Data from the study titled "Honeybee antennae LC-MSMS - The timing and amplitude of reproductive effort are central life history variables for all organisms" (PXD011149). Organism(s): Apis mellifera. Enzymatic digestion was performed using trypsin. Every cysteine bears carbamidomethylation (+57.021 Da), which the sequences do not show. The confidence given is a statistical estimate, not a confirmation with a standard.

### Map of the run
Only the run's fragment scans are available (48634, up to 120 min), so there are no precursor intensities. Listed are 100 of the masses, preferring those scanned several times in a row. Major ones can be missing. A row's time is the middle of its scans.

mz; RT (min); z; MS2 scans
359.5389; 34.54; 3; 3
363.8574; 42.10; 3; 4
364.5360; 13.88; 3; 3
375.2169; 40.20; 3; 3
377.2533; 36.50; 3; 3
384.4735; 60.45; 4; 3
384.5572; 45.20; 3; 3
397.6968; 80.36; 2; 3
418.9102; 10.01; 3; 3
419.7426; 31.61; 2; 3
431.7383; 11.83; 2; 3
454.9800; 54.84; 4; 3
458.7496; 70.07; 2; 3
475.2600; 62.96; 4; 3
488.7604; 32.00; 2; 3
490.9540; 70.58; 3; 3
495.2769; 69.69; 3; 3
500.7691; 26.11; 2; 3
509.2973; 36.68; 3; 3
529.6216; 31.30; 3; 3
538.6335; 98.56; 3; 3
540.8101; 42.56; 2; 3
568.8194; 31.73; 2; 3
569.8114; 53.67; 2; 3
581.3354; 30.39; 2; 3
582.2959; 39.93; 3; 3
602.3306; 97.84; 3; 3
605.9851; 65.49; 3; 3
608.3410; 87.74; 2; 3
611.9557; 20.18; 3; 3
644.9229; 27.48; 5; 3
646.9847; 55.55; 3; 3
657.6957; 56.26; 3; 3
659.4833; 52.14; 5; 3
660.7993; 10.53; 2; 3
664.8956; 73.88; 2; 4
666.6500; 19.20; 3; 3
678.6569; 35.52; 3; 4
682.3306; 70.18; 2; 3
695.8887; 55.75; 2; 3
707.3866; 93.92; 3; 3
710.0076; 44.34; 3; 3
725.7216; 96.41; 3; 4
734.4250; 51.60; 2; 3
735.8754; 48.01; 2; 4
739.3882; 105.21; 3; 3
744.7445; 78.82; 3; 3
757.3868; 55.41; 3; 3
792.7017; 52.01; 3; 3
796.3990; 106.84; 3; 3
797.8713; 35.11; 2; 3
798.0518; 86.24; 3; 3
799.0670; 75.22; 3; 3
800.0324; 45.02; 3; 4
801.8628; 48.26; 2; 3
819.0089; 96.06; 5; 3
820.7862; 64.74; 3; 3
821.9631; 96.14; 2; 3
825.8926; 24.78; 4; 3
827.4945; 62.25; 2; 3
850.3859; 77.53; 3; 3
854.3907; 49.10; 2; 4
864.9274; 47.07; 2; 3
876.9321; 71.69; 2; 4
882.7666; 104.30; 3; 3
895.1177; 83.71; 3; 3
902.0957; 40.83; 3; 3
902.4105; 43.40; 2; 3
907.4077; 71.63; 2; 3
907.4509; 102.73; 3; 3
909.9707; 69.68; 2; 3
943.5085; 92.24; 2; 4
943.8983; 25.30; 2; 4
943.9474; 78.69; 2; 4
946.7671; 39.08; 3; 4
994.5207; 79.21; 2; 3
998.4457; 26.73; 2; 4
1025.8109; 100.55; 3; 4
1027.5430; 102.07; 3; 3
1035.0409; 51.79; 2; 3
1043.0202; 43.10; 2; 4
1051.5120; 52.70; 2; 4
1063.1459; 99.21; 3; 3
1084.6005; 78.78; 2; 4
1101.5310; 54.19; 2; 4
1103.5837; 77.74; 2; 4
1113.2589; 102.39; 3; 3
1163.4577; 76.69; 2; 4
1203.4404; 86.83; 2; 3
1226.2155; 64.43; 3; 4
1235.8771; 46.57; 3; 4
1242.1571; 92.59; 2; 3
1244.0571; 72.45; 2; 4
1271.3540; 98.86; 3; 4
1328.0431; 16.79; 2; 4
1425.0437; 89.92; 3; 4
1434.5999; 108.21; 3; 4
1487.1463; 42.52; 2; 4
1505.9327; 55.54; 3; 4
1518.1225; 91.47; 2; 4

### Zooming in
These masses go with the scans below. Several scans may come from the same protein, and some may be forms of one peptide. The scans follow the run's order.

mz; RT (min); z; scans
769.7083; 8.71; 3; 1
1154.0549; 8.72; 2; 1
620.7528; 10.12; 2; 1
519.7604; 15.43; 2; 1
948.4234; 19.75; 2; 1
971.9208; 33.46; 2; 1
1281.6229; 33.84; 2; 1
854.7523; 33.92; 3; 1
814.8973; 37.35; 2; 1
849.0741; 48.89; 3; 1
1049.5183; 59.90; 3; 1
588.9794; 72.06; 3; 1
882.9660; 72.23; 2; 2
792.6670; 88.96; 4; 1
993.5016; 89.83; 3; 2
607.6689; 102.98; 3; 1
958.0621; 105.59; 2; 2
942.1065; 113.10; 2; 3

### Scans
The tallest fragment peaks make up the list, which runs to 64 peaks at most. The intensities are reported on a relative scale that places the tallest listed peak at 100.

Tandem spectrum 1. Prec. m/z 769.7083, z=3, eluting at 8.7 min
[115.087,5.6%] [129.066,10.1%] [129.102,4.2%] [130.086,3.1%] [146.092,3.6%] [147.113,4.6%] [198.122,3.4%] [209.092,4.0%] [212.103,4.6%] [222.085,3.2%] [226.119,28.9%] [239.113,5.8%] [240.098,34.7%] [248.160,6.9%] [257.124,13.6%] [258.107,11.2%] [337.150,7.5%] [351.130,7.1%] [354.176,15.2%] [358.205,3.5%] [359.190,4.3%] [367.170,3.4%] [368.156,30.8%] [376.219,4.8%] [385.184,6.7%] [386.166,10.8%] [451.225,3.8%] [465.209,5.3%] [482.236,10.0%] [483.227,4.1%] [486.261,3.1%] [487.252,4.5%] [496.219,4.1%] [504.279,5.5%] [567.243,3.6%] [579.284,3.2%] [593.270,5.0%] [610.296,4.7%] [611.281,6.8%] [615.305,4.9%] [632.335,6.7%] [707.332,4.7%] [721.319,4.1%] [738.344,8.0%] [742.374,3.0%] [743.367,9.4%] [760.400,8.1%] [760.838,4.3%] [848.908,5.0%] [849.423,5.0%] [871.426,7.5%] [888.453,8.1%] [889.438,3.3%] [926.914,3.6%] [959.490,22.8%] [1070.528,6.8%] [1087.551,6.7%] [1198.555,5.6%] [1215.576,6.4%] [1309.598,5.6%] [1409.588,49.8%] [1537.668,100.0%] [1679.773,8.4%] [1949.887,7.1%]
Interpretation: EQQPQPQQQQQAQQQQQTK
Certainty: very strong
Peak assignments: {"y(1)": 147.113, "y(2)": 248.160, "y(3)": 376.219, "y(4)": 504.279, "y(5)": 632.335, "y(6)": 760.400, "y(7)": 888.453, "y(8)": 959.490, "y(9)": 1087.551, "b(2)": 258.107, "b(3)": 386.166, "b(4)": 483.227, "b(5)": 611.281, "y(1)-H2O": 129.102, "y(1)-NH3": 130.086, "y(3)-H2O": 358.205, "y(3)-NH3": 359.190, "y(4)-H2O": 486.261, "y(4)-NH3": 487.252, "y(5)-NH3": 615.305, "y(6)-H2O": 742.374, "y(6)-NH3": 743.367, "y(7)-NH3": 871.426, "y(9)-NH3": 1070.528, "b(2)-H2O": 240.098, "b(3)-H2O": 368.156, "b(4)-H2O": 465.209, "b(5)-H2O": 593.270, "QQP internal": 354.176, "QQQ internal": 385.184, "QQPQ internal": 482.236, "PQPQQ internal": 579.284, "PQQQQ internal": 610.296}

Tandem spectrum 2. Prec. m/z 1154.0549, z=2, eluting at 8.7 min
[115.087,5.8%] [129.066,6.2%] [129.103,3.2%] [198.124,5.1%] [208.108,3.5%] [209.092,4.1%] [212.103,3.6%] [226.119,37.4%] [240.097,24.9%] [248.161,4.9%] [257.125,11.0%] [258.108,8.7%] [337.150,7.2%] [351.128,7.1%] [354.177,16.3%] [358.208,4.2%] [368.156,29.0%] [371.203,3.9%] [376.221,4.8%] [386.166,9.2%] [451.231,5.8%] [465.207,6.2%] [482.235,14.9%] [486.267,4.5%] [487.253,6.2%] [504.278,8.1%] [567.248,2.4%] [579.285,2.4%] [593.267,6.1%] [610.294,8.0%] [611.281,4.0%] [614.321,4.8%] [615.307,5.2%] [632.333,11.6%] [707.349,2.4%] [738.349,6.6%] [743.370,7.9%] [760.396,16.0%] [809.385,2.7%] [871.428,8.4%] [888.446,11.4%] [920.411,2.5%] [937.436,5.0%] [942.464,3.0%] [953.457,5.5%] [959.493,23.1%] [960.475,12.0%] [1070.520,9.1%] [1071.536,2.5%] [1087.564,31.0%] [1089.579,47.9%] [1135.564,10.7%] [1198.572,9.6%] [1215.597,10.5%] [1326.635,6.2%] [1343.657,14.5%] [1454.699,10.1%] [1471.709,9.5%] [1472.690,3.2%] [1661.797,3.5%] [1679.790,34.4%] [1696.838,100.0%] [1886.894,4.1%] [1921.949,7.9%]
The same neutral mass as scan 1, at another charge and at about the same time. The peaks in common include that scan's y(2), y(3), y(4), y(5), y(6), y(7), y(8) and y(9).
Interpretation: EQQPQPQQQQQAQQQQQTK
Certainty: very strong
Peak assignments: {"y(2)": 248.161, "y(3)": 376.221, "y(4)": 504.278, "y(5)": 632.333, "y(6)": 760.396, "y(7)": 888.446, "y(8)": 959.493, "y(9)": 1087.564, "y(10)": 1215.597, "y(11)": 1343.657, "y(12)": 1471.709, "y(14)": 1696.838, "y(16)": 1921.949, "b(2)": 258.108, "b(3)": 386.166, "b(5)": 611.281, "y(1)-H2O": 129.103, "y(3)-H2O": 358.208, "y(4)-H2O": 486.267, "y(4)-NH3": 487.253, "y(5)-H2O": 614.321, "y(5)-NH3": 615.307, "y(6)-NH3": 743.370, "y(7)-NH3": 871.428, "y(8)-NH3": 942.464, "y(9)-NH3": 1070.520, "y(10)-NH3": 1198.572, "y(11)-NH3": 1326.635, "y(12)-NH3": 1454.699, "y(14)-NH3": 1679.790, "b(2)-H2O": 240.097, "b(3)-H2O": 368.156, "b(4)-H2O": 465.207, "b(5)-H2O": 593.267, "QP-CO internal": 198.124, "QP internal": 226.119, "QQ internal": 257.125, "QQP internal": 354.177, "QPQP internal": 451.231, "QQPQ internal": 482.235, "PQPQQ internal": 579.285, "PQQQQ internal": 610.294, "PQPQQQ internal": 707.349, "PQQQQQ internal": 738.349}

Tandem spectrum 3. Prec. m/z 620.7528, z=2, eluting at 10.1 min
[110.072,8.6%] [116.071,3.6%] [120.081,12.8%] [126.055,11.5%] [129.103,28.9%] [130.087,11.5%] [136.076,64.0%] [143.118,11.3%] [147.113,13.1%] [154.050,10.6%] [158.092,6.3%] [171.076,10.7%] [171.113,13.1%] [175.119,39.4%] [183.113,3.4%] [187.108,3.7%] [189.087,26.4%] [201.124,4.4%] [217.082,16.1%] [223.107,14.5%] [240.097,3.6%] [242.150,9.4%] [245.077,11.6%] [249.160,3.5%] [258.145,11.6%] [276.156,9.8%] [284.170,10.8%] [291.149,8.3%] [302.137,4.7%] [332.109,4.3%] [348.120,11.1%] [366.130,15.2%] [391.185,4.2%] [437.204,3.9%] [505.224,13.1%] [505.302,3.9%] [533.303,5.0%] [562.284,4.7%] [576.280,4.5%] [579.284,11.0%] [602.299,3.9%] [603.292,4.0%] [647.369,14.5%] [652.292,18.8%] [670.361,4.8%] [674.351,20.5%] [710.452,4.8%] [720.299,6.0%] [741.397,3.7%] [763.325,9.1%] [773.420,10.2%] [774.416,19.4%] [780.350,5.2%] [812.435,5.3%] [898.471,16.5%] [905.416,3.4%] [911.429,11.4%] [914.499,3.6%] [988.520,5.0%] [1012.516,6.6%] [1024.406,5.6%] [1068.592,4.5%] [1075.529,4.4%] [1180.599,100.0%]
Interpretation: SEDEQFNDEK
Certainty: very strong
Peak assignments: {"y(1)": 147.113, "y(2)": 276.156, "y(3)": 391.185, "y(4)": 505.224, "y(5)": 652.292, "y(6)": 780.350, "b(2)": 217.082, "b(3)": 332.109, "y(1)-H2O": 129.103, "y(1)-NH3": 130.087, "y(2)-H2O": 258.145, "y(6)-NH3": 763.325, "a(2)": 189.087, "imm. F": 120.081}

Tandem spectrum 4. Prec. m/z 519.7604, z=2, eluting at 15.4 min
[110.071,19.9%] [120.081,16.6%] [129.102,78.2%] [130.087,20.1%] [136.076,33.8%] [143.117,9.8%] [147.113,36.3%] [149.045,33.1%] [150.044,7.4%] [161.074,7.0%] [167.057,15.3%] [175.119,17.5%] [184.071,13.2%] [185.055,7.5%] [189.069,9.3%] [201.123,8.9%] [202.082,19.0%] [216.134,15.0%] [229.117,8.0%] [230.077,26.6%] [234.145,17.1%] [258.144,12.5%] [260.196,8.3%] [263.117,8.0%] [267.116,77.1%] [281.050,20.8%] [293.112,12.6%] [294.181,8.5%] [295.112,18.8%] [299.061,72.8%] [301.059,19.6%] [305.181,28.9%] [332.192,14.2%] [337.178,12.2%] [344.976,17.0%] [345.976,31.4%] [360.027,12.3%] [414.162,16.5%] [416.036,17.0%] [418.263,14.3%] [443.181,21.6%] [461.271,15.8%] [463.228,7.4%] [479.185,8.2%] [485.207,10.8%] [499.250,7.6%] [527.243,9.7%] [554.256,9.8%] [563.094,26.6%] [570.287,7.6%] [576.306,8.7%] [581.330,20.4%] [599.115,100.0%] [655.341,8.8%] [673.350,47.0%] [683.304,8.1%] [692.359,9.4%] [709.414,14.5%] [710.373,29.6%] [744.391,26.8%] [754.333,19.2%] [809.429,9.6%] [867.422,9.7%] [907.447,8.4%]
Interpretation: NDVEYIASK
Certainty: very strong
Peak assignments: {"y(1)": 147.113, "y(2)": 234.145, "y(3)": 305.181, "y(4)": 418.263, "y(5)": 581.330, "y(6)": 710.373, "y(7)": 809.429, "b(2)": 230.077, "y(1)-H2O": 129.102, "y(1)-NH3": 130.087, "y(2)-H2O": 216.134, "y(4)-NH3++": 201.123, "y(6)-H2O": 692.359, "y(8)-NH3": 907.447, "a(2)": 202.082, "imm. Y": 136.076}

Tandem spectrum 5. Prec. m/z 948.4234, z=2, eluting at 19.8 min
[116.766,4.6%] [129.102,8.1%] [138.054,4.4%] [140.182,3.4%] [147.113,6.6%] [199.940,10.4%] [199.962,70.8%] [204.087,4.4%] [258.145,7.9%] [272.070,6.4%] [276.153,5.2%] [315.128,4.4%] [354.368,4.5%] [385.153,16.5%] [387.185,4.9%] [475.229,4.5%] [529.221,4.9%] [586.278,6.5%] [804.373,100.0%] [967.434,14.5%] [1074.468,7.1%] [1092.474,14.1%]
Interpretation: CQ[Ammonia-loss]LSNTNKYPTSNEEK
Certainty: weak
Peak assignments: {"y(1)": 147.113, "y(2)": 276.153, "y(7)": 804.373, "y(8)": 967.434, "b(2)": 272.070, "b(3)": 385.153, "b(9)": 1092.474, "y(1)-H2O": 129.102, "y(2)-H2O": 258.145, "y(3)-H2O": 387.185, "b(9)-H2O": 1074.468, "PTSNE internal": 529.221}

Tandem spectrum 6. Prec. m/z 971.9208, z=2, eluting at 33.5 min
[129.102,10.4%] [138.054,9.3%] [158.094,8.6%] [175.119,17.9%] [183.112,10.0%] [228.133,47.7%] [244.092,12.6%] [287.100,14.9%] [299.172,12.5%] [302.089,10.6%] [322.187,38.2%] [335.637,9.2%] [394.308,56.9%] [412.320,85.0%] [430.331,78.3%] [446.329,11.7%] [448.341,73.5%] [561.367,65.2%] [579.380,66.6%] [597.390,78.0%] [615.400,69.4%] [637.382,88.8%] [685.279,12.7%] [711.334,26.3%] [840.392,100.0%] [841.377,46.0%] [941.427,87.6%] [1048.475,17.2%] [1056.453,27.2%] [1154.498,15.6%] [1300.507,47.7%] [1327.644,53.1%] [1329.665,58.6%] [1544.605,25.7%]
Interpretation: INATNEDEDTPEYEFR
Certainty: very strong
Peak assignments: {"y(1)": 175.119, "y(2)": 322.187, "y(6)": 840.392, "y(7)": 941.427, "y(8)": 1056.453, "y(10)": 1300.507, "b(2)": 228.133, "b(3)": 299.172, "y(1)-NH3": 158.094}

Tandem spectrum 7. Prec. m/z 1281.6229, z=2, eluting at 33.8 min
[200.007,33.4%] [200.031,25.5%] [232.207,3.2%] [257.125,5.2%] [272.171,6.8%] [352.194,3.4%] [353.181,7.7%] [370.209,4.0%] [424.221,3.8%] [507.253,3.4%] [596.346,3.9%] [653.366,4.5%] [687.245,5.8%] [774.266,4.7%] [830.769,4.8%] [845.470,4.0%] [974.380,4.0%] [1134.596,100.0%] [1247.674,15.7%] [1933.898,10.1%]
Interpretation: QQIATSPEDTEDIPAGQQGPQVPR
Certainty: strong
Peak assignments: {"y(2)": 272.171, "y(5)": 596.346, "y(6)": 653.366, "y(11)": 1134.596, "y(12)": 1247.674, "y(18)": 1933.898, "b(2)": 257.125, "b(3)": 370.209, "b(3)-H2O": 352.194, "b(3)-NH3": 353.181, "b(4)-NH3": 424.221, "PEDTED internal": 687.245}

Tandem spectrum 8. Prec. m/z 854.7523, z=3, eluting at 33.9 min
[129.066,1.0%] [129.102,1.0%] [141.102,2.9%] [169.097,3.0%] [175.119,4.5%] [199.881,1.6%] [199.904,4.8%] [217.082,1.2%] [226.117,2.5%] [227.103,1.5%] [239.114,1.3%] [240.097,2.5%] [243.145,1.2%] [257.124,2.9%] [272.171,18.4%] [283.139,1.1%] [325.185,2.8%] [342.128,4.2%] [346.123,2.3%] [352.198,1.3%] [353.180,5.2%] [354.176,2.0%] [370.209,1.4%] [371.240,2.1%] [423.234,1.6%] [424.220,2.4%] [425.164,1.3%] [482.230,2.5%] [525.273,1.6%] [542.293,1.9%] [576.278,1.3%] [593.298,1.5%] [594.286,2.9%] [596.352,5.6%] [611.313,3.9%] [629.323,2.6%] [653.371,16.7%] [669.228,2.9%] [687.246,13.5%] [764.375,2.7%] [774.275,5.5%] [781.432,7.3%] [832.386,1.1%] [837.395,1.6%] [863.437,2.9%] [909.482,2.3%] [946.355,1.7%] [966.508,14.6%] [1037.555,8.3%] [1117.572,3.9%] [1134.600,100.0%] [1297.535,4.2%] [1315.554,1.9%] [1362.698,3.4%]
Same neutral mass as scan 7, at another charge and at about the same time. Recurring here: scan 7's b(2), b(3), y(2), y(5), y(6) and y(11).
Interpretation: QQIATSPEDTEDIPAGQQGPQVPR
Certainty: very strong
Peak assignments: {"y(1)": 175.119, "y(2)": 272.171, "y(3)": 371.240, "y(5)": 596.352, "y(6)": 653.371, "y(7)": 781.432, "y(8)": 909.482, "y(9)": 966.508, "y(10)": 1037.555, "y(11)": 1134.600, "y(13)": 1362.698, "b(2)": 257.124, "b(3)": 370.209, "b(5)": 542.293, "b(6)": 629.323, "b(12)": 1315.554, "y(11)-NH3": 1117.572, "b(2)-H2O": 239.114, "b(2)-NH3": 240.097, "b(3)-H2O": 352.198, "b(3)-NH3": 353.180, "b(4)-H2O": 423.234, "b(4)-NH3": 424.220, "b(5)-NH3": 525.273, "b(6)-H2O": 611.313, "AG internal": 129.066, "PA-CO internal": 141.102, "PA internal": 169.097, "DT internal": 217.082, "PQ internal": 226.117, "PE internal": 227.103, "QGP internal": 283.139, "PQV internal": 325.185, "PED internal": 342.128, "EDT internal": 346.123, "PAGQ internal": 354.176, "PEDTED internal": 687.246}

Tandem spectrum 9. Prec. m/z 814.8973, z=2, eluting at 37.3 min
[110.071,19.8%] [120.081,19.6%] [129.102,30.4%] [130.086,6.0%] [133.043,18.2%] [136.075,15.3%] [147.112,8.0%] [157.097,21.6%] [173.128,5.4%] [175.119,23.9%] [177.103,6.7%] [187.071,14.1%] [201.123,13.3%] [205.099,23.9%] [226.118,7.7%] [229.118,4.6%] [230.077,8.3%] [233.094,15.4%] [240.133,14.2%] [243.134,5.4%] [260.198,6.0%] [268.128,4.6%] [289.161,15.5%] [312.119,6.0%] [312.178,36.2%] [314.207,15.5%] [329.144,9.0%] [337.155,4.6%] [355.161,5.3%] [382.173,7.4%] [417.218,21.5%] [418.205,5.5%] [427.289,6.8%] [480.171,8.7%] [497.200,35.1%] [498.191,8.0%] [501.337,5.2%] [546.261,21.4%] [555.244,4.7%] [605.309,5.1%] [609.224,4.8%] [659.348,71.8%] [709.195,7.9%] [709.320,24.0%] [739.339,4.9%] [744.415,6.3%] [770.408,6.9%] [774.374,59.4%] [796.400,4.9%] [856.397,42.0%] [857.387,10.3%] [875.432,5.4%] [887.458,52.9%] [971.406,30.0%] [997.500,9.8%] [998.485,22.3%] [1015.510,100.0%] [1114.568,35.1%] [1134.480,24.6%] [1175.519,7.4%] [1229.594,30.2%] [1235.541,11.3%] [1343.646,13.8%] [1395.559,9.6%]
Interpretation: EGVNDVQIDLQENR
Certainty: very strong
Peak assignments: {"y(1)": 175.119, "y(2)": 289.161, "y(3)": 418.205, "y(4)": 546.261, "y(5)": 659.348, "y(6)": 774.374, "y(7)": 887.458, "y(8)": 1015.510, "y(9)": 1114.568, "y(10)": 1229.594, "y(11)": 1343.646, "b(2)": 187.071, "y(8)-H2O": 997.500, "y(8)-NH3": 998.485, "b(3)-H2O": 268.128, "b(4)-H2O": 382.173, "b(5)-H2O": 497.200, "b(5)-NH3": 498.191, "GV-CO internal": 129.102, "GV internal": 157.097, "ID-CO internal": 201.123, "ID internal": 229.118, "ND internal": 230.077, "VND internal": 329.144}

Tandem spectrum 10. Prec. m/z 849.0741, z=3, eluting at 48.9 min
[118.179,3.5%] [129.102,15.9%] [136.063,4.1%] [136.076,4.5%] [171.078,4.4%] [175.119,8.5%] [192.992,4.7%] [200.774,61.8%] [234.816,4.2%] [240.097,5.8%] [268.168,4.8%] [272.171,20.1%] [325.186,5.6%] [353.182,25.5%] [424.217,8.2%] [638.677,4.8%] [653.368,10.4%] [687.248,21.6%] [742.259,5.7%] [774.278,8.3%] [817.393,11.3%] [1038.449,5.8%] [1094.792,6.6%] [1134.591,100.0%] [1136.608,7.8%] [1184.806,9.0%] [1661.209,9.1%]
Compared with scan 7, this peptide measures about 17.03 Da lighter. Recurring here: that scan's y(2), y(6) and y(11). Moved by the same mass: that scan's b(2) to 240.097, b(3) to 353.182.
Interpretation: [Gln->pyro-Glu]-QQIATSPEDTEDIPAGQQGPQVPR
Certainty: strong
Peak assignments: {"y(1)": 175.119, "y(2)": 272.171, "y(6)": 653.368, "y(11)": 1134.591, "b(2)": 240.097, "b(3)": 353.182, "b(4)": 424.217, "a(3)": 325.186, "PEDTED internal": 687.248}

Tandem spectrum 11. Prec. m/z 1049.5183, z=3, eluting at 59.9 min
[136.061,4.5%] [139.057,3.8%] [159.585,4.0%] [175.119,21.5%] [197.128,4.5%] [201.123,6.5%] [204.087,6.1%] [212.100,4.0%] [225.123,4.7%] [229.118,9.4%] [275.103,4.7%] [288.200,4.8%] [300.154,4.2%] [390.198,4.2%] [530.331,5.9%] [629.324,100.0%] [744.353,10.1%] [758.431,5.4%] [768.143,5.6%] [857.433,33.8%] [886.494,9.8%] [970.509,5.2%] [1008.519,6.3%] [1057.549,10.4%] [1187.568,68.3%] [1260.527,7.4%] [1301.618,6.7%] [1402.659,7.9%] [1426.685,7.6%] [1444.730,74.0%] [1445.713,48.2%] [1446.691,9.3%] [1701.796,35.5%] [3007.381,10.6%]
Interpretation: not identified

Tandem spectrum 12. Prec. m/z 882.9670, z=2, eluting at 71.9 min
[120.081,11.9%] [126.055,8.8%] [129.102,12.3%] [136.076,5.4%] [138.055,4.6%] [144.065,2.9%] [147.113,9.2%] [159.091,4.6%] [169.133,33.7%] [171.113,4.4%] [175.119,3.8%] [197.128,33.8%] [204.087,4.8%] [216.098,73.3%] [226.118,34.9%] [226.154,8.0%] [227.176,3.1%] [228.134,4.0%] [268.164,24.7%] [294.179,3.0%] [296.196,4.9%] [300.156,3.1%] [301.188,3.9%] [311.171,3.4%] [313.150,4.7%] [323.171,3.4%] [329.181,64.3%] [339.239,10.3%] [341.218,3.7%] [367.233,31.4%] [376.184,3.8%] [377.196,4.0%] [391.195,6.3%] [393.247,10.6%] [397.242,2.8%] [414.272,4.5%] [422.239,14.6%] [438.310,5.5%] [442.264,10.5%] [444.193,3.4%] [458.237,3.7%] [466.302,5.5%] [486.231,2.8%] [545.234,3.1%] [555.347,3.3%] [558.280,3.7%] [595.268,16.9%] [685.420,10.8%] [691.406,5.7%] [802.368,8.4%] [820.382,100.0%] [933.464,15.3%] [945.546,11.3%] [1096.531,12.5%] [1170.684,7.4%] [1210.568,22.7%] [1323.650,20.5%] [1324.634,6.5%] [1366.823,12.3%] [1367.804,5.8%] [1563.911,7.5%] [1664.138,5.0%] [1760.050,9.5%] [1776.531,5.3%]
Interpretation: TNLIINYLPQSMTEK
Certainty: very strong
Peak assignments: {"y(1)": 147.113, "y(3)": 377.196, "y(5)": 595.268, "y(7)": 820.382, "y(8)": 933.464, "y(9)": 1096.531, "y(10)": 1210.568, "y(11)": 1323.650, "b(2)": 216.098, "b(3)": 329.181, "b(4)": 442.264, "b(5)": 555.347, "b(8)": 945.546, "y(1)-H2O": 129.102, "y(7)-H2O": 802.368, "y(8)-H2O++": 458.237, "b(3)-H2O": 311.171, "a(3)": 301.188, "a(4)": 414.272, "PQ internal": 226.118, "LI internal": 227.176, "NL internal": 228.134, "PQS internal": 313.150, "NLI internal": 341.218, "INY internal": 391.195, "PQSMT internal": 545.234, "imm. Y": 136.076}

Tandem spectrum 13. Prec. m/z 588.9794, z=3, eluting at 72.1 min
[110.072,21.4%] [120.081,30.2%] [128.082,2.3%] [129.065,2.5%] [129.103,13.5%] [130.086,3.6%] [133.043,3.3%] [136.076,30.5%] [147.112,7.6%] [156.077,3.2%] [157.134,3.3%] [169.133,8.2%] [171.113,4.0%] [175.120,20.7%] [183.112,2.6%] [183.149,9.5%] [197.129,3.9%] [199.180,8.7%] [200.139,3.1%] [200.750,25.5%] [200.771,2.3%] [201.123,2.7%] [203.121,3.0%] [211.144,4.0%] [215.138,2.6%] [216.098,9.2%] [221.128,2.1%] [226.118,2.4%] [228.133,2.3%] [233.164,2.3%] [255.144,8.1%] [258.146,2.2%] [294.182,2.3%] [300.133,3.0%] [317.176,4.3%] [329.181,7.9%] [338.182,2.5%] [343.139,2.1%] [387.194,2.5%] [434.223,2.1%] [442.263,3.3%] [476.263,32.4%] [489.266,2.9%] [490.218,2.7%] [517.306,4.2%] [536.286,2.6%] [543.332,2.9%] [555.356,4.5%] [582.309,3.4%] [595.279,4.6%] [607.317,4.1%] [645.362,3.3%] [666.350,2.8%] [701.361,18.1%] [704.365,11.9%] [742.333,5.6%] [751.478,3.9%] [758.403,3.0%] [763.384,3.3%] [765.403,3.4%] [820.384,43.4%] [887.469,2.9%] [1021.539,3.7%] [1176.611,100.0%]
Same neutral mass as scan 12, in a different charge state and at about the same time. Shared peaks include that scan's b(2), b(3), b(4), b(5), y(1), y(5) and y(7).
Interpretation: TNLIINYLPQSMTEK
Certainty: very strong
Peak assignments: {"y(1)": 147.112, "y(5)": 595.279, "y(7)": 820.384, "b(2)": 216.098, "b(3)": 329.181, "b(4)": 442.263, "b(5)": 555.356, "y(1)-H2O": 129.103, "y(1)-NH3": 130.086, "y(2)-H2O": 258.146, "imm. Y": 136.076}

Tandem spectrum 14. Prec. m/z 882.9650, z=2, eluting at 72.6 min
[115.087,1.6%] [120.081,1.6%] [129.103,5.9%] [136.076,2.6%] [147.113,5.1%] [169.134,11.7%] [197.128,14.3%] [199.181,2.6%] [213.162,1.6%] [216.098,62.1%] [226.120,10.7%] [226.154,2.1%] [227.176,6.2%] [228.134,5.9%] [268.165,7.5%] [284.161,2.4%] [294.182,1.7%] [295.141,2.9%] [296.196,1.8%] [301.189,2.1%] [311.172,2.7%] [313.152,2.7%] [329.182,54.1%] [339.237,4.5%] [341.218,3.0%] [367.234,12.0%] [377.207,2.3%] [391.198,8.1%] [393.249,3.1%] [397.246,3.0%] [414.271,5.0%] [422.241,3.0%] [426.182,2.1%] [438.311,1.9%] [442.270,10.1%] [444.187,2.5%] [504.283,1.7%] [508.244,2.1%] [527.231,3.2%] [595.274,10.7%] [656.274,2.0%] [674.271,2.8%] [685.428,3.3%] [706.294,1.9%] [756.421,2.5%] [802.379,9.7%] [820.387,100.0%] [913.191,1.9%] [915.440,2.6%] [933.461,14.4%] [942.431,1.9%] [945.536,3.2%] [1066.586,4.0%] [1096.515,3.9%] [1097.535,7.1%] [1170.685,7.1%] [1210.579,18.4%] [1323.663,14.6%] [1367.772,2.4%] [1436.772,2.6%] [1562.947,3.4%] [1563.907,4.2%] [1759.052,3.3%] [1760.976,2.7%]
The same neutral mass as scan 13, in a different charge state. The peaks in common include that scan's b(2), b(3), b(4), y(1), y(5) and y(7).
Interpretation: TNLIINYLPQSMTEK
Certainty: very strong
Peak assignments: {"y(1)": 147.113, "y(3)": 377.207, "y(4)": 508.244, "y(5)": 595.274, "y(7)": 820.387, "y(8)": 933.461, "y(10)": 1210.579, "y(11)": 1323.663, "b(2)": 216.098, "b(3)": 329.182, "b(4)": 442.270, "b(8)": 945.536, "y(1)-H2O": 129.103, "y(7)-H2O": 802.379, "b(3)-H2O": 311.172, "a(3)": 301.189, "a(4)": 414.271, "LI-CO internal": 199.181, "PQ internal": 226.120, "LI internal": 227.176, "NL internal": 228.134, "PQS-H2O internal": 295.141, "PQS internal": 313.152, "NLI internal": 341.218, "INY internal": 391.198, "IINY internal": 504.283, "imm. Y": 136.076}

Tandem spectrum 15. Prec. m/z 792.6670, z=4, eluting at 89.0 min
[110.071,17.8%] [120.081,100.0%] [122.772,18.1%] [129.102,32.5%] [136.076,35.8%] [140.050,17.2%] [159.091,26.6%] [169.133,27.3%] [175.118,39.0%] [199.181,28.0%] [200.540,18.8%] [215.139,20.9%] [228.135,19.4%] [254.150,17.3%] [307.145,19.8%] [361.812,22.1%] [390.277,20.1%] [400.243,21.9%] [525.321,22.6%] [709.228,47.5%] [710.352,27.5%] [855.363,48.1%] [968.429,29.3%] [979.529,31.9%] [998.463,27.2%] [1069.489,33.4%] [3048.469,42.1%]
Interpretation: unassigned

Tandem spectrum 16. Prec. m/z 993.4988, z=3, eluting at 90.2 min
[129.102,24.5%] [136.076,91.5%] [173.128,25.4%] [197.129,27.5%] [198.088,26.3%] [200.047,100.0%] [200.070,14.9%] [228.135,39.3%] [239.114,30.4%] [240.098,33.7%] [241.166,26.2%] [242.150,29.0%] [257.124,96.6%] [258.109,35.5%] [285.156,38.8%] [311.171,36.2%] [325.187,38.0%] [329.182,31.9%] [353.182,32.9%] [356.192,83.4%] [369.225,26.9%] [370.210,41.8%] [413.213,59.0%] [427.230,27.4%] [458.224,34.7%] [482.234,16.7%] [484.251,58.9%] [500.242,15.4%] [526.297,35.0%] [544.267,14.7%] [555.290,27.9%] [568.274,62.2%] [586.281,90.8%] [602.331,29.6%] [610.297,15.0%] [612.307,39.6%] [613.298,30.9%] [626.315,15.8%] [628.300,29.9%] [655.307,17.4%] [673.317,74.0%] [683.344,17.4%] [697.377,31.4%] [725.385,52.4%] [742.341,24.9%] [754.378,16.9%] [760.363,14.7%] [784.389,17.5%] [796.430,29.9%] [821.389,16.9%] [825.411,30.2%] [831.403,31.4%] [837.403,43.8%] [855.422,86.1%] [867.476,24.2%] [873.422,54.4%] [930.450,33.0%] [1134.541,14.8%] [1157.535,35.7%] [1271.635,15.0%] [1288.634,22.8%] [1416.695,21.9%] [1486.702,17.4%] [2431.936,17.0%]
Interpretation: LNGQVCQGFIAALKDGFGFIETVNHDK
Certainty: weak
Peak assignments: {"y(4)++": 257.124, "y(5)": 612.307, "b(2)": 228.135, "b(3)": 285.156, "b(4)": 413.213, "b(26)++": 1416.695, "y(1)-H2O": 129.102, "y(11)-H2O": 1288.634, "b(18)-NH3++": 930.450}

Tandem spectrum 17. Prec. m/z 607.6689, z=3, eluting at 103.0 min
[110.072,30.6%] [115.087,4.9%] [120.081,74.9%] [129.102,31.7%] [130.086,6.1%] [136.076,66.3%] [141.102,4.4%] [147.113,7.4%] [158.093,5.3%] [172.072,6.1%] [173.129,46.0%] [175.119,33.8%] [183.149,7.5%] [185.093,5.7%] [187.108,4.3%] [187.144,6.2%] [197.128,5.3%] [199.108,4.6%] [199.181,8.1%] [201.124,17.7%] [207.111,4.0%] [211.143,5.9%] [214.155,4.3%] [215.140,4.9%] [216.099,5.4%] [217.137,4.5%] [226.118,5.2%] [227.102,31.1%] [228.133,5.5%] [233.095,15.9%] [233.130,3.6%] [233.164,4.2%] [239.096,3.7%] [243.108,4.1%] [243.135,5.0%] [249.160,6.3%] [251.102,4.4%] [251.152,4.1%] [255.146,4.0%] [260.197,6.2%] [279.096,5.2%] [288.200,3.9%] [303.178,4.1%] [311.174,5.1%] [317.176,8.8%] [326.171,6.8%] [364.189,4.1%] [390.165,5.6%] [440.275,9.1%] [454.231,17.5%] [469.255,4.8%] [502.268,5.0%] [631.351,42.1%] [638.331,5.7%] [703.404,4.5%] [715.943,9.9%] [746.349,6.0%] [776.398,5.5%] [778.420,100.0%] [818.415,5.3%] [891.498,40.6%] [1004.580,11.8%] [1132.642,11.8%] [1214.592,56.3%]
Interpretation: SIYPEVQLLFSQIQR
Certainty: very strong
Peak assignments: {"y(1)": 175.119, "y(2)": 303.178, "y(5)": 631.351, "y(6)": 778.420, "y(7)": 891.498, "y(8)": 1004.580, "y(9)": 1132.642, "b(2)": 201.124, "b(3)": 364.189, "y(1)-NH3": 158.093, "a(2)": 173.129, "PE-CO internal": 199.108, "SQ internal": 216.099, "PE internal": 227.102, "VQ internal": 228.133, "PEV internal": 326.171, "YPE internal": 390.165, "PEVQ internal": 454.231, "imm. F": 120.081, "imm. Y": 136.076}

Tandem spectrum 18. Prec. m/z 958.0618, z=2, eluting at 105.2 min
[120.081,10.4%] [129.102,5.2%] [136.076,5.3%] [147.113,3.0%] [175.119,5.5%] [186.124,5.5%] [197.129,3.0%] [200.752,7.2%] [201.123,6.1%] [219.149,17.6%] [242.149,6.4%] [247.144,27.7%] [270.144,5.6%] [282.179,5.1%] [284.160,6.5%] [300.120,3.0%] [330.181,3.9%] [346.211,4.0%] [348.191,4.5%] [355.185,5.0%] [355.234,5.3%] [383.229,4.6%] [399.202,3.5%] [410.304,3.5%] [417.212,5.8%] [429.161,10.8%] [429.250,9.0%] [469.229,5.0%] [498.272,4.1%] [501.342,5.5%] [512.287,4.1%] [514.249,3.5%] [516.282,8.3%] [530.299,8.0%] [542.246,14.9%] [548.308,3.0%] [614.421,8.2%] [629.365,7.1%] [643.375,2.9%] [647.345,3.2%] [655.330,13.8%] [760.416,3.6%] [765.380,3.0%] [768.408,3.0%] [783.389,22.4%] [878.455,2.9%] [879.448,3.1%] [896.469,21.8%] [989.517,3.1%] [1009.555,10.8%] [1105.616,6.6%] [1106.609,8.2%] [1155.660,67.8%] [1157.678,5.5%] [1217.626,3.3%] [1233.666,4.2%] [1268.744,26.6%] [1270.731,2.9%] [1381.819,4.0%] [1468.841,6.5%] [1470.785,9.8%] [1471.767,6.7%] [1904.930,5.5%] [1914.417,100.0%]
Interpretation: VFVTSILPSDEILQIIK
Certainty: very strong
Peak assignments: {"y(1)": 147.113, "y(4)": 501.342, "y(5)": 614.421, "y(10)": 1155.660, "y(11)": 1268.744, "y(12)": 1381.819, "y(13)": 1468.841, "b(2)": 247.144, "b(3)": 346.211, "y(1)-H2O": 129.102, "b(4)-H2O": 429.250, "b(5)-H2O": 516.282, "b(6)-H2O": 629.365, "a(2)": 219.149, "PSD internal": 300.120, "FVT-H2O internal": 330.181, "FVT internal": 348.191, "ILQ internal": 355.234, "PSDE internal": 429.161, "PSDEI internal": 542.246, "PSDEIL internal": 655.330, "imm. F": 120.081}

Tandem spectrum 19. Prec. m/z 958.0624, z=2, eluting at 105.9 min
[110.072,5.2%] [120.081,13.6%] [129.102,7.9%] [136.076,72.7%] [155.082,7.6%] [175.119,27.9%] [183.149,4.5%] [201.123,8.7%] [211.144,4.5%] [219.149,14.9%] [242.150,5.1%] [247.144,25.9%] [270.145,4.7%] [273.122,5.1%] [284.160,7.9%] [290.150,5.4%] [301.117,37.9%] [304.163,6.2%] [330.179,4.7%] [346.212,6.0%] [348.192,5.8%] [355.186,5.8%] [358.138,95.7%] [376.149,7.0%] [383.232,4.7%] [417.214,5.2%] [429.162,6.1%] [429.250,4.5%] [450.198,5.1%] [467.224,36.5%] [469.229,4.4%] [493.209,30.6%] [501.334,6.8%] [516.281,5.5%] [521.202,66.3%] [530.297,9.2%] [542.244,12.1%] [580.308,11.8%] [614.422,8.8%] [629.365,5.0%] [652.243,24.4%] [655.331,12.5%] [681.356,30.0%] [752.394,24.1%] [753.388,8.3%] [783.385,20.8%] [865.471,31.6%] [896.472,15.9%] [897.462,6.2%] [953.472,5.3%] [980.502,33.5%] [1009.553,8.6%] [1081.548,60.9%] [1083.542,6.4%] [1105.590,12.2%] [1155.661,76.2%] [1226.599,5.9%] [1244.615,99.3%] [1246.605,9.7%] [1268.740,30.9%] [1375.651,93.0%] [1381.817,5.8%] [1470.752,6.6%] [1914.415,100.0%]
The same precursor as scan 18. Shared peaks include scan 18's b(2), b(3), y(4), y(5), y(10), y(11) and y(12).
Interpretation: VFVTSILPSDEILQIIK
Certainty: strong
Peak assignments: {"y(4)": 501.334, "y(5)": 614.422, "y(10)": 1155.661, "y(11)": 1268.740, "y(12)": 1381.817, "b(2)": 247.144, "b(3)": 346.212, "y(1)-H2O": 129.102, "b(4)-H2O": 429.250, "b(5)-H2O": 516.281, "b(6)-H2O": 629.365, "a(2)": 219.149, "imm. F": 120.081}

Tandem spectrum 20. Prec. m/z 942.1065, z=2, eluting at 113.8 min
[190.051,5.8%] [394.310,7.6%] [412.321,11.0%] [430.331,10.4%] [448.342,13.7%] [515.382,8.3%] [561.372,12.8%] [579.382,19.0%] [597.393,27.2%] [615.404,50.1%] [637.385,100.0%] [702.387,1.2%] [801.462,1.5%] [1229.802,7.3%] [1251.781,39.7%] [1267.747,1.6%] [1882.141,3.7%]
Interpretation: unidentified

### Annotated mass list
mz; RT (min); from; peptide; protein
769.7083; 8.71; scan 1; EQQPQPQQQQQAQQQQQTK; Sex-lethal homolog isoform X1 (A0A7M7GT27)
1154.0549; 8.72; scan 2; EQQPQPQQQQQAQQQQQTK; Sex-lethal homolog isoform X1 (A0A7M7GT27)
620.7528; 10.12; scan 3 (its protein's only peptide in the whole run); SEDEQFNDEK; Protein Mo25 isoform X1 (A0A7M7H5U0) (rests on one peptide)
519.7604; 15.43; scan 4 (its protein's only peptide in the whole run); NDVEYIASK; NAD(P)H-hydrate epimerase (A0A7M7G3E2) (rests on one peptide)
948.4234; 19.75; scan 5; CQ[Ammonia-loss]LSNTNKYPTSNEEK (only a guess); Glucose dehydrogenase [FAD, quinone] (A0A7M7R506), if the peptide is right
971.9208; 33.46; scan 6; INATNEDEDTPEYEFR; Cold shock domain-containing protein E1 (A0A7M7IID1)
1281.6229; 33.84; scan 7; QQIATSPEDTEDIPAGQQGPQVPR; cAMP-dependent protein kinase type I regulatory subunit isoform X1 (A0A7M7TFD8)
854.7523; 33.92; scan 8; QQIATSPEDTEDIPAGQQGPQVPR; cAMP-dependent protein kinase type I regulatory subunit isoform X1 (A0A7M7TFD8)
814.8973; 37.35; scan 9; EGVNDVQIDLQENR; Copper transport protein ATOX1 (A0A7M7G7W8)
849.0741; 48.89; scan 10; [Gln->pyro-Glu]-QQIATSPEDTEDIPAGQQGPQVPR; cAMP-dependent protein kinase type I regulatory subunit isoform X1 (A0A7M7TFD8)
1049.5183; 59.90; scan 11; unassigned; -
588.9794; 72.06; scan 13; TNLIINYLPQSMTEK; Sex-lethal homolog isoform X1 (A0A7M7GT27)
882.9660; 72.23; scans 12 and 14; TNLIINYLPQSMTEK; Sex-lethal homolog isoform X1 (A0A7M7GT27)
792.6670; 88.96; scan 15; unassigned; -
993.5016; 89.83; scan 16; LNGQVCQGFIAALKDGFGFIETVNHDK (uncertain); Cold shock domain-containing protein E1 (A0A7M7IID1), if the peptide is right
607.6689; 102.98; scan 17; SIYPEVQLLFSQIQR; Glucose dehydrogenase [FAD, quinone] (A0A7M7R506)
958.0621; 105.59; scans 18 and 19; VFVTSILPSDEILQIIK; Copper transport protein ATOX1 (A0A7M7G7W8)
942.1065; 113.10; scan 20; unassigned; -

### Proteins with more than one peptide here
- Scans 1, 2, 12, 13 and 14: 2 peptides of Sex-lethal homolog isoform X1 (725679, A0A7M7GT27). These scans cover residues 60-78 and 85-99 of its 356 residues.
- Scans 9, 18 and 19: 2 peptides of Copper transport protein ATOX1 (725138, A0A7M7G7W8). These scans cover residues 29-59 of its 72 residues.